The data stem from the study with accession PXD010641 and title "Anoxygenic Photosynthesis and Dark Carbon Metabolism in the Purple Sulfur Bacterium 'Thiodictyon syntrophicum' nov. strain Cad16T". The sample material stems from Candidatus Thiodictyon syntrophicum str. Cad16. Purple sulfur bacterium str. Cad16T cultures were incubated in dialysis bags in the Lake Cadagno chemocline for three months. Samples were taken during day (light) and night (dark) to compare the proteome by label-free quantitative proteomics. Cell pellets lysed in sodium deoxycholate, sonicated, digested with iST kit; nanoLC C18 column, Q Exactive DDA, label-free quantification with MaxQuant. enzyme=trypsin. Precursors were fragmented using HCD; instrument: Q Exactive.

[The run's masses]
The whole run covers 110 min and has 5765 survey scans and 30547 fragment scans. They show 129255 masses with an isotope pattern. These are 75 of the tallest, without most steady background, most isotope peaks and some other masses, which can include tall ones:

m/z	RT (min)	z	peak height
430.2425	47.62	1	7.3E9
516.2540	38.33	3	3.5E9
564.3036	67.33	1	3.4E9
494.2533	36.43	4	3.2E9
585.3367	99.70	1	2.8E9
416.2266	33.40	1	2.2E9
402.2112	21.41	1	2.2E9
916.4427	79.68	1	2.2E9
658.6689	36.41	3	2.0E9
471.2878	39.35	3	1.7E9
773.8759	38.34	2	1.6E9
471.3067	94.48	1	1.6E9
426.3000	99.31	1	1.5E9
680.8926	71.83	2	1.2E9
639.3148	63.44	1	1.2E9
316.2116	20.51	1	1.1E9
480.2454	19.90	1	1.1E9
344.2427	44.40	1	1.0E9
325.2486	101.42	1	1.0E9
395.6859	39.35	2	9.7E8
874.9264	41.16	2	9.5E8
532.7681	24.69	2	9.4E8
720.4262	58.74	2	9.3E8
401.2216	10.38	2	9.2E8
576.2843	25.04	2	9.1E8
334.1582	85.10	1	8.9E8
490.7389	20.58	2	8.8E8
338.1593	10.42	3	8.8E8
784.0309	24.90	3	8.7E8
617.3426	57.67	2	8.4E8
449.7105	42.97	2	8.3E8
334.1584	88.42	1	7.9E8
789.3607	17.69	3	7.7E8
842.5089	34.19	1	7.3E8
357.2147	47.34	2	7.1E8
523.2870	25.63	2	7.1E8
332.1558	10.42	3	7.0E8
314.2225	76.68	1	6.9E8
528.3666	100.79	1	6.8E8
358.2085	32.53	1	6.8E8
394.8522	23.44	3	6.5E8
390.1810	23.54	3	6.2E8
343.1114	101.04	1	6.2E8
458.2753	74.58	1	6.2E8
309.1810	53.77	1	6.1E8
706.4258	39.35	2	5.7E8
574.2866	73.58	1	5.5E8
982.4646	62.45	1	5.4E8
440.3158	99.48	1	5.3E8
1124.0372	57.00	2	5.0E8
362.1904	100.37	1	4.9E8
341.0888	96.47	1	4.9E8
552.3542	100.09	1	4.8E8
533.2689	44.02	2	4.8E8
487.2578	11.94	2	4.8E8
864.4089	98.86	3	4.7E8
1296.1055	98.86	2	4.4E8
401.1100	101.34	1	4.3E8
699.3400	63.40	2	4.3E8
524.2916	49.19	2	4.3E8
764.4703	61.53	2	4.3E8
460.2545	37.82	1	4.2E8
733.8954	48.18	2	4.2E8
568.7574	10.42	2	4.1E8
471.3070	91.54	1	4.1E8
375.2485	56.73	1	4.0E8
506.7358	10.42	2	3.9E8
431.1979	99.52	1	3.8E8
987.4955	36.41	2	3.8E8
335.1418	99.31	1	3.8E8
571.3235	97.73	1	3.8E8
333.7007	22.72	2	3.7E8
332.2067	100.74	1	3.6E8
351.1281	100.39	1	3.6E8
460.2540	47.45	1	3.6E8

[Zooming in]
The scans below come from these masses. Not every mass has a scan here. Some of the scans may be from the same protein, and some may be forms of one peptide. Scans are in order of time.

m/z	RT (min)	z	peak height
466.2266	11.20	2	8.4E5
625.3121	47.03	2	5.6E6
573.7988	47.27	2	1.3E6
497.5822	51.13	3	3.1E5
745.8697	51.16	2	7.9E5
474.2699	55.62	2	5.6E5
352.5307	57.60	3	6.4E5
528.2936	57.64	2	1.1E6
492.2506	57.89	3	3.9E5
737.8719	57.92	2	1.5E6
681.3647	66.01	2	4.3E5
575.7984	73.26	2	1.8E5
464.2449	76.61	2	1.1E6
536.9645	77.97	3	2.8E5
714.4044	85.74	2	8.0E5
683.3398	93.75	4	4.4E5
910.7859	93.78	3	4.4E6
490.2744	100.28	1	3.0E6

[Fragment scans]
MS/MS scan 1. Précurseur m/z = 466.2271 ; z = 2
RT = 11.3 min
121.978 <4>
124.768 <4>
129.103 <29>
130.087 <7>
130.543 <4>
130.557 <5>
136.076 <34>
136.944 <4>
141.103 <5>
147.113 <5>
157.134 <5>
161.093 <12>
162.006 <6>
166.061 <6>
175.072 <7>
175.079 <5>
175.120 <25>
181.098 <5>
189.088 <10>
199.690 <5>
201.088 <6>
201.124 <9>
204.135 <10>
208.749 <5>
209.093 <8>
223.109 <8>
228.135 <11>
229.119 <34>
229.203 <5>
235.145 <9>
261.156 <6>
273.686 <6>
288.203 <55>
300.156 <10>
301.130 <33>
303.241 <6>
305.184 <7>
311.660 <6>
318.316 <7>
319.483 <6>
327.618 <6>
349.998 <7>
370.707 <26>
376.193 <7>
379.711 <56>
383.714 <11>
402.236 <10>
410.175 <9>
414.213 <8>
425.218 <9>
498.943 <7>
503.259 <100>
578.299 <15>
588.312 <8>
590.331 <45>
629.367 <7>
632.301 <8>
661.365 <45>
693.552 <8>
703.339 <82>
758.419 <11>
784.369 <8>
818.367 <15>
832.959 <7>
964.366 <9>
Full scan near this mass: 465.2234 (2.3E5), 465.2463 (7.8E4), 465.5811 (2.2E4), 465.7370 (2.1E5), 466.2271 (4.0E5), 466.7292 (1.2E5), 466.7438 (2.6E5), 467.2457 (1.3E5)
Marked peaks: y5 at 503.259, y7 at 703.339, b2 at 229.119, y1 at 175.120, y8 at 818.367, b3 at 300.156, a2 at 201.124, y6 at 632.301
Interpretation: IDAEPSGSR
Probability correct: 0.90
From: asparagine synthase (glutamine-hydrolyzing) (THSYN_22725, A0A2K8UD23, Candidatus Thiodictyon)

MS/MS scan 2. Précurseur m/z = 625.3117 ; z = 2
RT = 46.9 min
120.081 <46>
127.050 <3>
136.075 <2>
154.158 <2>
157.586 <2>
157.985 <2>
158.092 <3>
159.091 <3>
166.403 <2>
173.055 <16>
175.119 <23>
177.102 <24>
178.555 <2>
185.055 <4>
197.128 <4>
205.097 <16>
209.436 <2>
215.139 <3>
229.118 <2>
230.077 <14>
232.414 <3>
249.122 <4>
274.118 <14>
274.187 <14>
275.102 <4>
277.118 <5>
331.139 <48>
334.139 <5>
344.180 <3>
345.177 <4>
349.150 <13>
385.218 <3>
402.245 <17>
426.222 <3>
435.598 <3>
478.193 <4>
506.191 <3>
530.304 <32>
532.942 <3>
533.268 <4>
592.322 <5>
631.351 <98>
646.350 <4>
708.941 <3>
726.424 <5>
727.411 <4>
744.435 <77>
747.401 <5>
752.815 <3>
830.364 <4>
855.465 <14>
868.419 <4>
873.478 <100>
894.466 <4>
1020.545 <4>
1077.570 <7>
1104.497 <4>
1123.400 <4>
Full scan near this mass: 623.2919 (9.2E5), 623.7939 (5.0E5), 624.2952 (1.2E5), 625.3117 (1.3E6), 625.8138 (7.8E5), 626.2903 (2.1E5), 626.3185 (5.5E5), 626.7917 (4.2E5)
Marked peaks: y7 at 873.478, y5 at 631.351, y6 at 744.435, imm F at 120.081, y4 at 530.304, int(GF-CO) at 177.102, y1 at 175.119, y3 at 402.245, b2 at 173.055, int(GF) at 205.097, y7-H2O at 855.465, b3 at 230.077, y2 at 274.187, y9 at 1077.570, int(GFE) at 334.139, int(FE) at 277.118, y6-H2O at 726.424, y6-NH3 at 727.411, b8-H2O at 830.364, int(FE-CO) at 249.122, a5 at 478.193, int(LT-H2O) at 197.128, y8 at 1020.545, b5 at 506.191, y1-NH3 at 158.092, y3-NH3 at 385.218, int(ELT) at 344.180, int(LT) at 215.139
Interpretation: GDGFELTQQVR
Probability correct: 0.99
From: Sulfurtransferase (THSYN_18820, A0A2K8UBJ0, Candidatus Thiodictyon)
Looks chimeric with: VEQFTITDAAR/2 at m/z 625.82, with b2 at 229.118, y5 at 533.268, y6 at 646.350, y7 at 747.401, y8 at 894.466

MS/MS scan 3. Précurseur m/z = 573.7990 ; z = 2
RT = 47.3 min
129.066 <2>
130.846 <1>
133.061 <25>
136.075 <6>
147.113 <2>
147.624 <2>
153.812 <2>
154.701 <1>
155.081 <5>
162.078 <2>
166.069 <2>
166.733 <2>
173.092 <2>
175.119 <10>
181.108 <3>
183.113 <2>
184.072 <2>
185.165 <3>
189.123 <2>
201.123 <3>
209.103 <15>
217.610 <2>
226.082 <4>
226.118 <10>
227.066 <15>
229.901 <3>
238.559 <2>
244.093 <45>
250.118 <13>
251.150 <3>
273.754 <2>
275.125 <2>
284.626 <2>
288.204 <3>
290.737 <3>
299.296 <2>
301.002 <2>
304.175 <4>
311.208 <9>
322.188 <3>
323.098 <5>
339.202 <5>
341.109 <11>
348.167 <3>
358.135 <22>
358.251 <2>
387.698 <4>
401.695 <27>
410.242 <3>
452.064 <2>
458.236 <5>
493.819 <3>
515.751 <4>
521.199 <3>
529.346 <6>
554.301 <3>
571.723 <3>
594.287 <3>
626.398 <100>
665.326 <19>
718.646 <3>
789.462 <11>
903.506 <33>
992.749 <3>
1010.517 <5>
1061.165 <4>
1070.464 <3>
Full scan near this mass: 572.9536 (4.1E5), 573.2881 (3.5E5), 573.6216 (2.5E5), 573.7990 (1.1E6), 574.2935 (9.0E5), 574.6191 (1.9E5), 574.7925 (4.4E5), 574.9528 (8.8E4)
Marked peaks: b3 at 244.093, y8 at 903.506, b4 at 358.135, b4-NH3 at 341.109, y7 at 789.462, y1 at 175.119, imm Y at 136.075, b3-H2O at 226.082, b2 at 129.066
Interpretation: AGDNGLLYPAR
Probability correct: 0.90
From: Glycosyl transferase family 1 (THSYN_24910, A0A2K8UE40, Candidatus Thiodictyon)

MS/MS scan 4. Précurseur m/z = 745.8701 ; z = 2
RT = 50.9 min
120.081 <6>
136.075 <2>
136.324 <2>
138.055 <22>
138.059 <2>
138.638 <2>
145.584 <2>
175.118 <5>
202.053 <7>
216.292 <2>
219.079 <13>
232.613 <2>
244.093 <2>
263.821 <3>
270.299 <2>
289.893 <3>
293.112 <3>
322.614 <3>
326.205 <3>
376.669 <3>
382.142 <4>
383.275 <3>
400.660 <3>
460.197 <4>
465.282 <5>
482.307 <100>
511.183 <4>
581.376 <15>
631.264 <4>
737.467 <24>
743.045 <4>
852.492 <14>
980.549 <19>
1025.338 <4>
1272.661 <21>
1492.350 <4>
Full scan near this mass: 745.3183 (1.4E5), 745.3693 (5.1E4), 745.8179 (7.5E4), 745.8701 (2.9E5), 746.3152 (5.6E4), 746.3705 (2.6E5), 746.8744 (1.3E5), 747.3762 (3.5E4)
Marked peaks: y4 at 482.307, y7 at 737.467, y11 at 1272.661, y9 at 980.549, y5 at 581.376, y8 at 852.492, b2 at 219.079, y4-NH3 at 465.282, y1 at 175.118, b4 at 511.183, b3 at 382.142, int(YE) at 293.112, int(QD) at 244.093, imm Y at 136.075
Interpretation: AM[+15.9949]YEQDGVVPPLR
Probability correct: 0.99
From: Sulfurtransferase (THSYN_18820, A0A2K8UBJ0, Candidatus Thiodictyon)

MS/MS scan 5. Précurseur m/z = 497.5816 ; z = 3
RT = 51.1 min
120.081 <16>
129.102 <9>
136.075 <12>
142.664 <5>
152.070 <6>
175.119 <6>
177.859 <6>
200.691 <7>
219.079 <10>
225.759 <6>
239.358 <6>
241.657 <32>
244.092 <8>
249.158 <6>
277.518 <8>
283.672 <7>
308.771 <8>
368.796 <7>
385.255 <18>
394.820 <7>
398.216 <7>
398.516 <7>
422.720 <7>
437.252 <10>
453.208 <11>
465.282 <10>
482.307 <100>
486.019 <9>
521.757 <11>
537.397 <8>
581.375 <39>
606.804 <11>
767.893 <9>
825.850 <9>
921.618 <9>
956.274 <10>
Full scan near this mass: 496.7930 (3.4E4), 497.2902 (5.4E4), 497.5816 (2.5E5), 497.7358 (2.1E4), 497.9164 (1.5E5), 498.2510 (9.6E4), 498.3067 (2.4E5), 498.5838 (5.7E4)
The same neutral mass as scan 4, in a different charge state and at about the same time. Recurring here: that scan's b2, y1, y4 and y5.
Marked peaks: y4 at 482.307, y5 at 581.375, y4^2 at 241.657, y3 at 385.255, imm Y at 136.075, b2 at 219.079, y4-NH3 at 465.282, int(QD) at 244.092, y1 at 175.119
Interpretation: AM[+15.9949]YEQDGVVPPLR
Probability correct: 0.90
From: Sulfurtransferase (THSYN_18820, A0A2K8UBJ0, Candidatus Thiodictyon)

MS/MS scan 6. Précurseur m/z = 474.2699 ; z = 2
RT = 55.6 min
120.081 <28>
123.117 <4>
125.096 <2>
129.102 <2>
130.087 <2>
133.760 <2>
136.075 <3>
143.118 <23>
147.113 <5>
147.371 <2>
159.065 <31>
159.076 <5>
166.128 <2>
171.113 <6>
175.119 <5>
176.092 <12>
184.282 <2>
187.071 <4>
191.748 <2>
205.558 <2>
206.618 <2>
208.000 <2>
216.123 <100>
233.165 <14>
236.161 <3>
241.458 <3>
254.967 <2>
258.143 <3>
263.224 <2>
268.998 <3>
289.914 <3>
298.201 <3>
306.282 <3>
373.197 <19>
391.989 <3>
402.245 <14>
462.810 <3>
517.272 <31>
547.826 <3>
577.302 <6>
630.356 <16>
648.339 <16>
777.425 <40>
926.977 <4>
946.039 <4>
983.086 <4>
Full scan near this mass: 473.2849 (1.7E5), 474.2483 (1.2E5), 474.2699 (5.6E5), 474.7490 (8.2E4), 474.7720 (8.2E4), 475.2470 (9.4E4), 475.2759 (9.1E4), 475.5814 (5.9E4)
Marked peaks: y6 at 777.425, y4 at 517.272, imm F at 120.081, a2 at 143.118, y5 at 630.356, y3 at 402.245, b2 at 171.113, y1 at 175.119
Interpretation: AVFLDNLR
Probability correct: 0.99
From: Glycosyl transferase family 1 (THSYN_24910, A0A2K8UE40, Candidatus Thiodictyon)

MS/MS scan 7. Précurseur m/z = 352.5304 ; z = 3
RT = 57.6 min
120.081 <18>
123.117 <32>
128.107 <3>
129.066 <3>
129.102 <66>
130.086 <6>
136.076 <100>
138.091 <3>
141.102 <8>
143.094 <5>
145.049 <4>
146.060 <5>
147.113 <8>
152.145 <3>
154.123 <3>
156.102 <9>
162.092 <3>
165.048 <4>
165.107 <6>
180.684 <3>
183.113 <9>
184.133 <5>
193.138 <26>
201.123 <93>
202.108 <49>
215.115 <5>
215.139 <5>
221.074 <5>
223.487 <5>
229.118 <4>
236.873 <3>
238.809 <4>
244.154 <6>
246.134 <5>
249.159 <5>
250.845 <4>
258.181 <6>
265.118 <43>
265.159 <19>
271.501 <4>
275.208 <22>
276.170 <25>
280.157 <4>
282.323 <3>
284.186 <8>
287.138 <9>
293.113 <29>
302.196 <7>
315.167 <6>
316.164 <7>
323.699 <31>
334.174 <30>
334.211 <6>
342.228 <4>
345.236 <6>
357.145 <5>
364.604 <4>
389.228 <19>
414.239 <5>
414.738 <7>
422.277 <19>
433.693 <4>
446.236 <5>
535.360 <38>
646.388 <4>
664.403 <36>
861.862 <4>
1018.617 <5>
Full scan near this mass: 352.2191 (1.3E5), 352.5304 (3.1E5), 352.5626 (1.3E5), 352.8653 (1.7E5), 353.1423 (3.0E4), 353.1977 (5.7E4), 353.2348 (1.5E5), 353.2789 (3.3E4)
Marked peaks: imm Y at 136.076, a2 at 201.123, y1-H2O at 129.102, int(YE-CO) at 265.118, y4 at 535.360, y5 at 664.403, y5-H2O^2 at 323.699, int(YE) at 293.113, int(FK) at 276.170, y2 at 275.208, y3 at 422.277, imm F at 120.081, y1 at 147.113, y1-NH3 at 130.086, y2-NH3 at 258.181, y6^2 at 414.239, b7-H2O^2 at 446.236, y5-H2O at 646.388, b2 at 229.118
Interpretation: DLYEIFKK
Probability correct: 0.99
From: Sulfurtransferase (THSYN_18820, A0A2K8UBJ0, Candidatus Thiodictyon)

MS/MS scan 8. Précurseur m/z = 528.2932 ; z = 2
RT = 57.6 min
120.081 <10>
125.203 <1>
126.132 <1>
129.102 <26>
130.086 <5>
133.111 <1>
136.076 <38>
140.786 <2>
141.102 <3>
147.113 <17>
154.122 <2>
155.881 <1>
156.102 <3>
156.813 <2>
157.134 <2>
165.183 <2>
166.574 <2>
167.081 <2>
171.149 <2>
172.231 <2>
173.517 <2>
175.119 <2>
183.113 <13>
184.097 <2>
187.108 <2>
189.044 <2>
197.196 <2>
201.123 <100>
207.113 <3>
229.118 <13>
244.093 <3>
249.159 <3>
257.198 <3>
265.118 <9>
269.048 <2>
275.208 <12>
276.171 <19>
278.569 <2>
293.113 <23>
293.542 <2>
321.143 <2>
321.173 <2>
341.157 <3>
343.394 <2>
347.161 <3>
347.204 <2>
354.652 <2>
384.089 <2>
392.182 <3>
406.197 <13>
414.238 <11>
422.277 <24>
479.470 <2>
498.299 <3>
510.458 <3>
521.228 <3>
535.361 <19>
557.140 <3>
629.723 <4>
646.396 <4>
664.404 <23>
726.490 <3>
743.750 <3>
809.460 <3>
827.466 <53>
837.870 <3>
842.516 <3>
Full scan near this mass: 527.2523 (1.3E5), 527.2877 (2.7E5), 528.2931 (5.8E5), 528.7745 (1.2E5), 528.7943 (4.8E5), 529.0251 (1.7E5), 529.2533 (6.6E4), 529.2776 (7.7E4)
The same neutral mass as scan 7, at another charge and at about the same time. Recurring here: scan 7's b2, y1, y2, y3, y4, y5 and y6^2.
Marked peaks: a2 at 201.123, y6 at 827.466, imm Y at 136.076, y1-H2O at 129.102, y3 at 422.277, int(YE) at 293.113, y5 at 664.404, y4 at 535.361, int(FK) at 276.171, y1 at 147.113, int(LYE) at 406.197, b2 at 229.118, y2 at 275.208, y6^2 at 414.238, imm F at 120.081, int(YE-CO) at 265.118, y1-NH3 at 130.086, y5-H2O at 646.396, b4 at 521.228, y2-H2O at 257.198, y6-H2O at 809.460, b3 at 392.182
Interpretation: DLYEIFKK
Probability correct: 0.99
From: Sulfurtransferase (THSYN_18820, A0A2K8UBJ0, Candidatus Thiodictyon)

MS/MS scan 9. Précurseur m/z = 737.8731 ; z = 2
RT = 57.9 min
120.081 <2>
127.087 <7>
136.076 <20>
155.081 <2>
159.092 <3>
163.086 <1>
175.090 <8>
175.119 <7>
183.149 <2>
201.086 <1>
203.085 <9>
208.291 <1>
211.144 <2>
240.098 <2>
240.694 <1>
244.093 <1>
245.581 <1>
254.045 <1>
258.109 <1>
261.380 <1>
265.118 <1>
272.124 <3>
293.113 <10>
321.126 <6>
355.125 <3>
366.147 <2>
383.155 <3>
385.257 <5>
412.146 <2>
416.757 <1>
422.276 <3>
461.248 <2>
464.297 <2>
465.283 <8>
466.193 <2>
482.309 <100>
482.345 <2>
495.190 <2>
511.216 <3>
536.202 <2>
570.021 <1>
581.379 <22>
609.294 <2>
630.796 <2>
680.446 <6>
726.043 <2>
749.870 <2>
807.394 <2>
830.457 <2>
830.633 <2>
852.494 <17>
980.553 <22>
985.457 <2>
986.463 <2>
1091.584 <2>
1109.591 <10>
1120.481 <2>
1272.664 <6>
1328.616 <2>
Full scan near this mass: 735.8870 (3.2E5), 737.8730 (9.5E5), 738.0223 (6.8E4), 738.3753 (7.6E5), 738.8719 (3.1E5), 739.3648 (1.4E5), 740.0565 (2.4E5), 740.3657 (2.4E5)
Relative to scan 5, this peptide measures about 15.99 Da lighter. The peaks in common include that scan's y1, y3, y4 and y5. Moved by the same mass: that scan's b2 to 203.085.
Marked peaks: y4 at 482.309, y5 at 581.379, y9 at 980.553, imm Y at 136.076, y8 at 852.494, y10 at 1109.591, int(YE) at 293.113, b2 at 203.085, y4-NH3 at 465.283, a2 at 175.090, y1 at 175.119, y6 at 680.446, y11 at 1272.664, y3 at 385.257, int(DGV) at 272.124, b3 at 366.147, b4 at 495.190, int(YEQD) at 536.202, int(PL) at 211.144, y10-H2O at 1091.584, int(PL-CO) at 183.149, int(EQ-H2O) at 240.098, y4-H2O at 464.297, int(YE-CO) at 265.118, int(QD) at 244.093, int(EQ) at 258.109
Interpretation: AMYEQDGVVPPLR
Probability correct: 0.99
From: Sulfurtransferase (THSYN_18820, A0A2K8UBJ0, Candidatus Thiodictyon)

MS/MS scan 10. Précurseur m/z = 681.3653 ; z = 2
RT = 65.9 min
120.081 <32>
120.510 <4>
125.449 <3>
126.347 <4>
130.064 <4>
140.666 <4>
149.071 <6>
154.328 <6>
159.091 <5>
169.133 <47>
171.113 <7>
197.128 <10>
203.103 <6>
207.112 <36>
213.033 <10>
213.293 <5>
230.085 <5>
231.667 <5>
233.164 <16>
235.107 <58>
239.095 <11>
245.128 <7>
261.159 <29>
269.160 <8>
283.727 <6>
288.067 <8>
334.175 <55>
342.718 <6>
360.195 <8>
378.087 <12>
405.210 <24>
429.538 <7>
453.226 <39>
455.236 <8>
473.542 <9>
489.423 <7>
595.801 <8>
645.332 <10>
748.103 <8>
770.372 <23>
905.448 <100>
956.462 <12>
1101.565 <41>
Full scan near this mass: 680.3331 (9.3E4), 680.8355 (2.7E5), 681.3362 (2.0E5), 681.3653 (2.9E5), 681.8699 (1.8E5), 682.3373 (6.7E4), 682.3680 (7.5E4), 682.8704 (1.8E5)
Marked peaks: y8 at 905.448, int(YAV) at 334.175, y10 at 1101.565, y8^2 at 453.226, imm F at 120.081, b2 at 261.159, a2 at 233.164, y6 at 645.332, y3 at 360.195
Interpretation: IFPVPYAVDNAR
Probability correct: 0.90
From: Glycosyl transferase family 1 (THSYN_24910, A0A2K8UE40, Candidatus Thiodictyon)

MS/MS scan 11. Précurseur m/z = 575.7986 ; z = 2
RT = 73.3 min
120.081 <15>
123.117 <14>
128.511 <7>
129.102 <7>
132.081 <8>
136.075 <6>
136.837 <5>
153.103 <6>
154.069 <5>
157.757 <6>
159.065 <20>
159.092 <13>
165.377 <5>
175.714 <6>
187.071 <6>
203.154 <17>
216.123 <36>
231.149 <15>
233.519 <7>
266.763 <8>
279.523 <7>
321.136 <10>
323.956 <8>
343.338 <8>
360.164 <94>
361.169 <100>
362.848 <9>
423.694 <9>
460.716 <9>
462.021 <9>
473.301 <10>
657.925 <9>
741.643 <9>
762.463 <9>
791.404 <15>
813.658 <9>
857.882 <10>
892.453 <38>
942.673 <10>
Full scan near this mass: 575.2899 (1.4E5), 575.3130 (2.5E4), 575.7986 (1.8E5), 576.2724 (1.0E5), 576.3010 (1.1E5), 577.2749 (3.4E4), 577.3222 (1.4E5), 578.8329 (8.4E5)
Marked peaks: no assignments
Interpretation: no confident match

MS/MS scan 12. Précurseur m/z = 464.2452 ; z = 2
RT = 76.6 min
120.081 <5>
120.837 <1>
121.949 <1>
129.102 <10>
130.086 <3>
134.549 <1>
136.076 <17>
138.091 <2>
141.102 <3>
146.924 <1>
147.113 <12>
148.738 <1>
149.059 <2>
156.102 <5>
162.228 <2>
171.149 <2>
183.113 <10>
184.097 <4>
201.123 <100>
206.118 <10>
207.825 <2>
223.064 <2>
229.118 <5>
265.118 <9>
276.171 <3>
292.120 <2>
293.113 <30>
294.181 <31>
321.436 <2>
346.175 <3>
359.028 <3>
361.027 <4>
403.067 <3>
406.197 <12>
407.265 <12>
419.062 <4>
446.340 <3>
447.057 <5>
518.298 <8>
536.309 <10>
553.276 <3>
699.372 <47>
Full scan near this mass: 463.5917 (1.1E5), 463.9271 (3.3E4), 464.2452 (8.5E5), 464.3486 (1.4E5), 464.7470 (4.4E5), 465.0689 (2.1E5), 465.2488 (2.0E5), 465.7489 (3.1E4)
Against scan 7, the neutral mass is about 128.09 Da lighter. Recurring here: that scan's b2 and y1. Shifted by that mass: that scan's y3 to 294.181 (y2 here), y4 to 407.265 (y3 here), y5 to 536.309 (y4 here).
Marked peaks: a2 at 201.123, y5 at 699.372, y2 at 294.181, int(YE) at 293.113, imm Y at 136.076, y1 at 147.113, y3 at 407.265, int(LYE) at 406.197, y4 at 536.309, y1-H2O at 129.102, int(YE-CO) at 265.118, y4-H2O at 518.298, imm F at 120.081, b2 at 229.118, y1-NH3 at 130.086, y2-H2O at 276.171
Interpretation: DLYEIFK
Probability correct: 0.99
From: Sulfurtransferase (THSYN_18820, A0A2K8UBJ0, Candidatus Thiodictyon)

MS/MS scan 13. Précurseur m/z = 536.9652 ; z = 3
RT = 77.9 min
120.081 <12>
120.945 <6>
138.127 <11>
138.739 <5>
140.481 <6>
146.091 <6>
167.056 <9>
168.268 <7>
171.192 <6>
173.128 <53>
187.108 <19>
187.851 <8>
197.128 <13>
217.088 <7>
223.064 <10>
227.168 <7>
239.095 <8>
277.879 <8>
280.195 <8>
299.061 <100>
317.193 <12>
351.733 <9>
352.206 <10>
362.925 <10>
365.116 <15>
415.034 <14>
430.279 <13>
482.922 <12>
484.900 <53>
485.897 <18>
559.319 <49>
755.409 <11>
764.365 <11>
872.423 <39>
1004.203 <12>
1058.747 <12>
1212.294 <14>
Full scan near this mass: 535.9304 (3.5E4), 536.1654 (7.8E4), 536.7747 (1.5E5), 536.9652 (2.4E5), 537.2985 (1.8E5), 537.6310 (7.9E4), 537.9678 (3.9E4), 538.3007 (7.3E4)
Marked peaks: y5 at 559.319, b2 at 197.128, y4 at 430.279, y3 at 317.193, imm F at 120.081, y13^2 at 755.409
Interpretation: VPFLDHELVELAAR
Probability correct: 0.90
From: asparagine synthase (glutamine-hydrolyzing) (THSYN_22725, A0A2K8UD23, Candidatus Thiodictyon)

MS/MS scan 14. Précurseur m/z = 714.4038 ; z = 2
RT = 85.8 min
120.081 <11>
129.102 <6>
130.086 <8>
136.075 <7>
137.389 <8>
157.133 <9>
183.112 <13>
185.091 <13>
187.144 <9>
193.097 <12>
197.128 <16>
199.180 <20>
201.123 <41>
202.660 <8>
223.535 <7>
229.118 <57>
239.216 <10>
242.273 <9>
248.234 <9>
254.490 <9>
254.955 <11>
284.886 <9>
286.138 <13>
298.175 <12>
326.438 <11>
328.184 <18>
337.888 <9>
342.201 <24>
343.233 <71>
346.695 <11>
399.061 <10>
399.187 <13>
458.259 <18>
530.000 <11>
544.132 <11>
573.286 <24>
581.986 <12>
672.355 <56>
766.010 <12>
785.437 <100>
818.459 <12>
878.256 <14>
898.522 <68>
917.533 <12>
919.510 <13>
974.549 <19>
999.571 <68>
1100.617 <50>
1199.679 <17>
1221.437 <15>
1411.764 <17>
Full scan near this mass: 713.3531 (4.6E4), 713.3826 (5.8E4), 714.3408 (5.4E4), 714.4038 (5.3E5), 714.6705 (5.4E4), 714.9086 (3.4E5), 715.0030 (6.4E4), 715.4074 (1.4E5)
Marked peaks: y7 at 785.437, y3 at 343.233, y8 at 898.522, y9 at 999.571, b2 at 229.118, y6 at 672.355, y10 at 1100.617, a2 at 201.123, y5 at 573.286, b3 at 328.184, y4 at 458.259, y11 at 1199.679, int(PV) at 197.128, y1-NH3 at 130.086, y1-H2O at 129.102
Interpretation: LDVTTLIVDDPVK
Probability correct: 0.99
From: asparagine synthase (glutamine-hydrolyzing) (THSYN_22725, A0A2K8UD23, Candidatus Thiodictyon)
Looks chimeric with: ILDLGVTLELNTK/2 at m/z 714.92, with b3 at 342.201, y7 at 818.459, y8 at 917.533, y9 at 974.549

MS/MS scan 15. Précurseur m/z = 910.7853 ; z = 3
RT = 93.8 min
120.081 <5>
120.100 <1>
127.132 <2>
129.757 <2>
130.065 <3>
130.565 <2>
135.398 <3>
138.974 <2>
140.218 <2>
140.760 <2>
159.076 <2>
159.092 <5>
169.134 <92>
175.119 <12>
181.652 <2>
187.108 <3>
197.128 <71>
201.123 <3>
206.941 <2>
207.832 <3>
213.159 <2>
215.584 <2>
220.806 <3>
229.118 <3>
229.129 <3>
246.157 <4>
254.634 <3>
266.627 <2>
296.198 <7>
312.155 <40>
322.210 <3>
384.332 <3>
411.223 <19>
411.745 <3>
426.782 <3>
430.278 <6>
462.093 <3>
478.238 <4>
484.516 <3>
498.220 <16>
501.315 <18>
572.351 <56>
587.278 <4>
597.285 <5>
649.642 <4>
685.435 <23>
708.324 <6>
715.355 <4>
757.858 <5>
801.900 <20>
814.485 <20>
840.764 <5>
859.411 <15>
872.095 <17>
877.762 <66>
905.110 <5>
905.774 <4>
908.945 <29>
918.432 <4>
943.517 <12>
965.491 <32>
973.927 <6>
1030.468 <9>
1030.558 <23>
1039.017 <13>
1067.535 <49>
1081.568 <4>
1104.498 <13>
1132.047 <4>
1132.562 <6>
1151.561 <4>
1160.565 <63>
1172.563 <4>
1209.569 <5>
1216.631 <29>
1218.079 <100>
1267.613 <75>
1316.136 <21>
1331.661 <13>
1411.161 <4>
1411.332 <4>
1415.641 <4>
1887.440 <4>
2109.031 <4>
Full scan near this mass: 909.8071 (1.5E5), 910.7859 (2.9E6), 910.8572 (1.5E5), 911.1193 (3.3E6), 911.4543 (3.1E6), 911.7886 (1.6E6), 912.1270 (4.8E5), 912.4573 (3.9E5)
Marked peaks: y22^2 at 1218.079, a2 at 169.134, y23^2 at 1267.613, b2 at 197.128, y24^3 at 877.762, y21^2 at 1160.565, y6 at 572.351, y19^2 at 1067.535, int(PVD) at 312.155, y17^2 at 965.491, y11 at 1216.631, y16^2 at 908.945, y10 at 1030.558, y7 at 685.435, y24^2 at 1316.136, y14^2 at 801.900, y8 at 814.485, b4 at 411.223, y5 at 501.315, int(PVDGE) at 498.220, y15^2 at 859.411, y12 at 1331.661, y18^2 at 1039.017, y1 at 175.119, y9 at 943.517, b3 at 296.198, y4 at 430.278, b6 at 597.285, b14^2 at 757.858, y22-NH3^2 at 1209.569, imm W at 159.092, precursor-NH3^3 at 905.110, imm F at 120.081, y21-H2O^2 at 1151.561, y20^2 at 1132.047, y2 at 246.157, y2-NH3 at 229.129, int(LV) at 213.159
Interpretation: VPVDGEGFLVDRDDWSEEIAAALAR
Probability correct: 0.99
From: Sulfurtransferase (THSYN_18820, A0A2K8UBJ0, Candidatus Thiodictyon)

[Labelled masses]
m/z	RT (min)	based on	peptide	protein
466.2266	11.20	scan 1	IDAEPSGSR	asparagine synthase (glutamine-hydrolyzing) (A0A2K8UD23)
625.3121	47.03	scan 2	GDGFELTQQVR	Sulfurtransferase (A0A2K8UBJ0)
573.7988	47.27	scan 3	AGDNGLLYPAR	Glycosyl transferase family 1 (A0A2K8UE40)
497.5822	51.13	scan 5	AM[+15.9949]YEQDGVVPPLR	Sulfurtransferase (A0A2K8UBJ0)
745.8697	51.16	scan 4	AM[+15.9949]YEQDGVVPPLR	Sulfurtransferase (A0A2K8UBJ0)
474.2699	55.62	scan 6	AVFLDNLR	Glycosyl transferase family 1 (A0A2K8UE40)
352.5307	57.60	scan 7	DLYEIFKK	Sulfurtransferase (A0A2K8UBJ0)
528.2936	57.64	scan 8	DLYEIFKK	Sulfurtransferase (A0A2K8UBJ0)
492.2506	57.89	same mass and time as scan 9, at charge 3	AMYEQDGVVPPLR	Sulfurtransferase (A0A2K8UBJ0)
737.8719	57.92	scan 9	AMYEQDGVVPPLR	Sulfurtransferase (A0A2K8UBJ0)
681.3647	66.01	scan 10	IFPVPYAVDNAR	Glycosyl transferase family 1 (A0A2K8UE40)
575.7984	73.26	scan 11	unknown	-
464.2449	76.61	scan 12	DLYEIFK	Sulfurtransferase (A0A2K8UBJ0)
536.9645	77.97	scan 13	VPFLDHELVELAAR	asparagine synthase (glutamine-hydrolyzing) (A0A2K8UD23)
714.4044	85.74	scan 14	LDVTTLIVDDPVK	asparagine synthase (glutamine-hydrolyzing) (A0A2K8UD23)
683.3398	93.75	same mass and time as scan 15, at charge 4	VPVDGEGFLVDRDDWSEEIAAALAR	Sulfurtransferase (A0A2K8UBJ0)
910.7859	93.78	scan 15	VPVDGEGFLVDRDDWSEEIAAALAR	Sulfurtransferase (A0A2K8UBJ0)
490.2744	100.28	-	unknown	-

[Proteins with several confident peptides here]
- Scans 1, 13 and 14: 3 peptides of asparagine synthase (glutamine-hydrolyzing) (THSYN_22725, A0A2K8UD23, Candidatus Thiodictyon). These scans cover residues 385-393, 446-458 and 473-486 of its 596 residues.
- Scans 2, 4, 5, 7, 8, 9, 12 and 15: 5 peptides of Sulfurtransferase (THSYN_18820, A0A2K8UBJ0, Candidatus Thiodictyon). These scans cover residues 8-43, 51-63 and 75-82 of its 101 residues.
- Scans 3, 6 and 10: 3 peptides of Glycosyl transferase family 1 (THSYN_24910, A0A2K8UE40, Candidatus Thiodictyon). These scans cover residues 67-74, 181-192 and 334-344 of its 398 residues.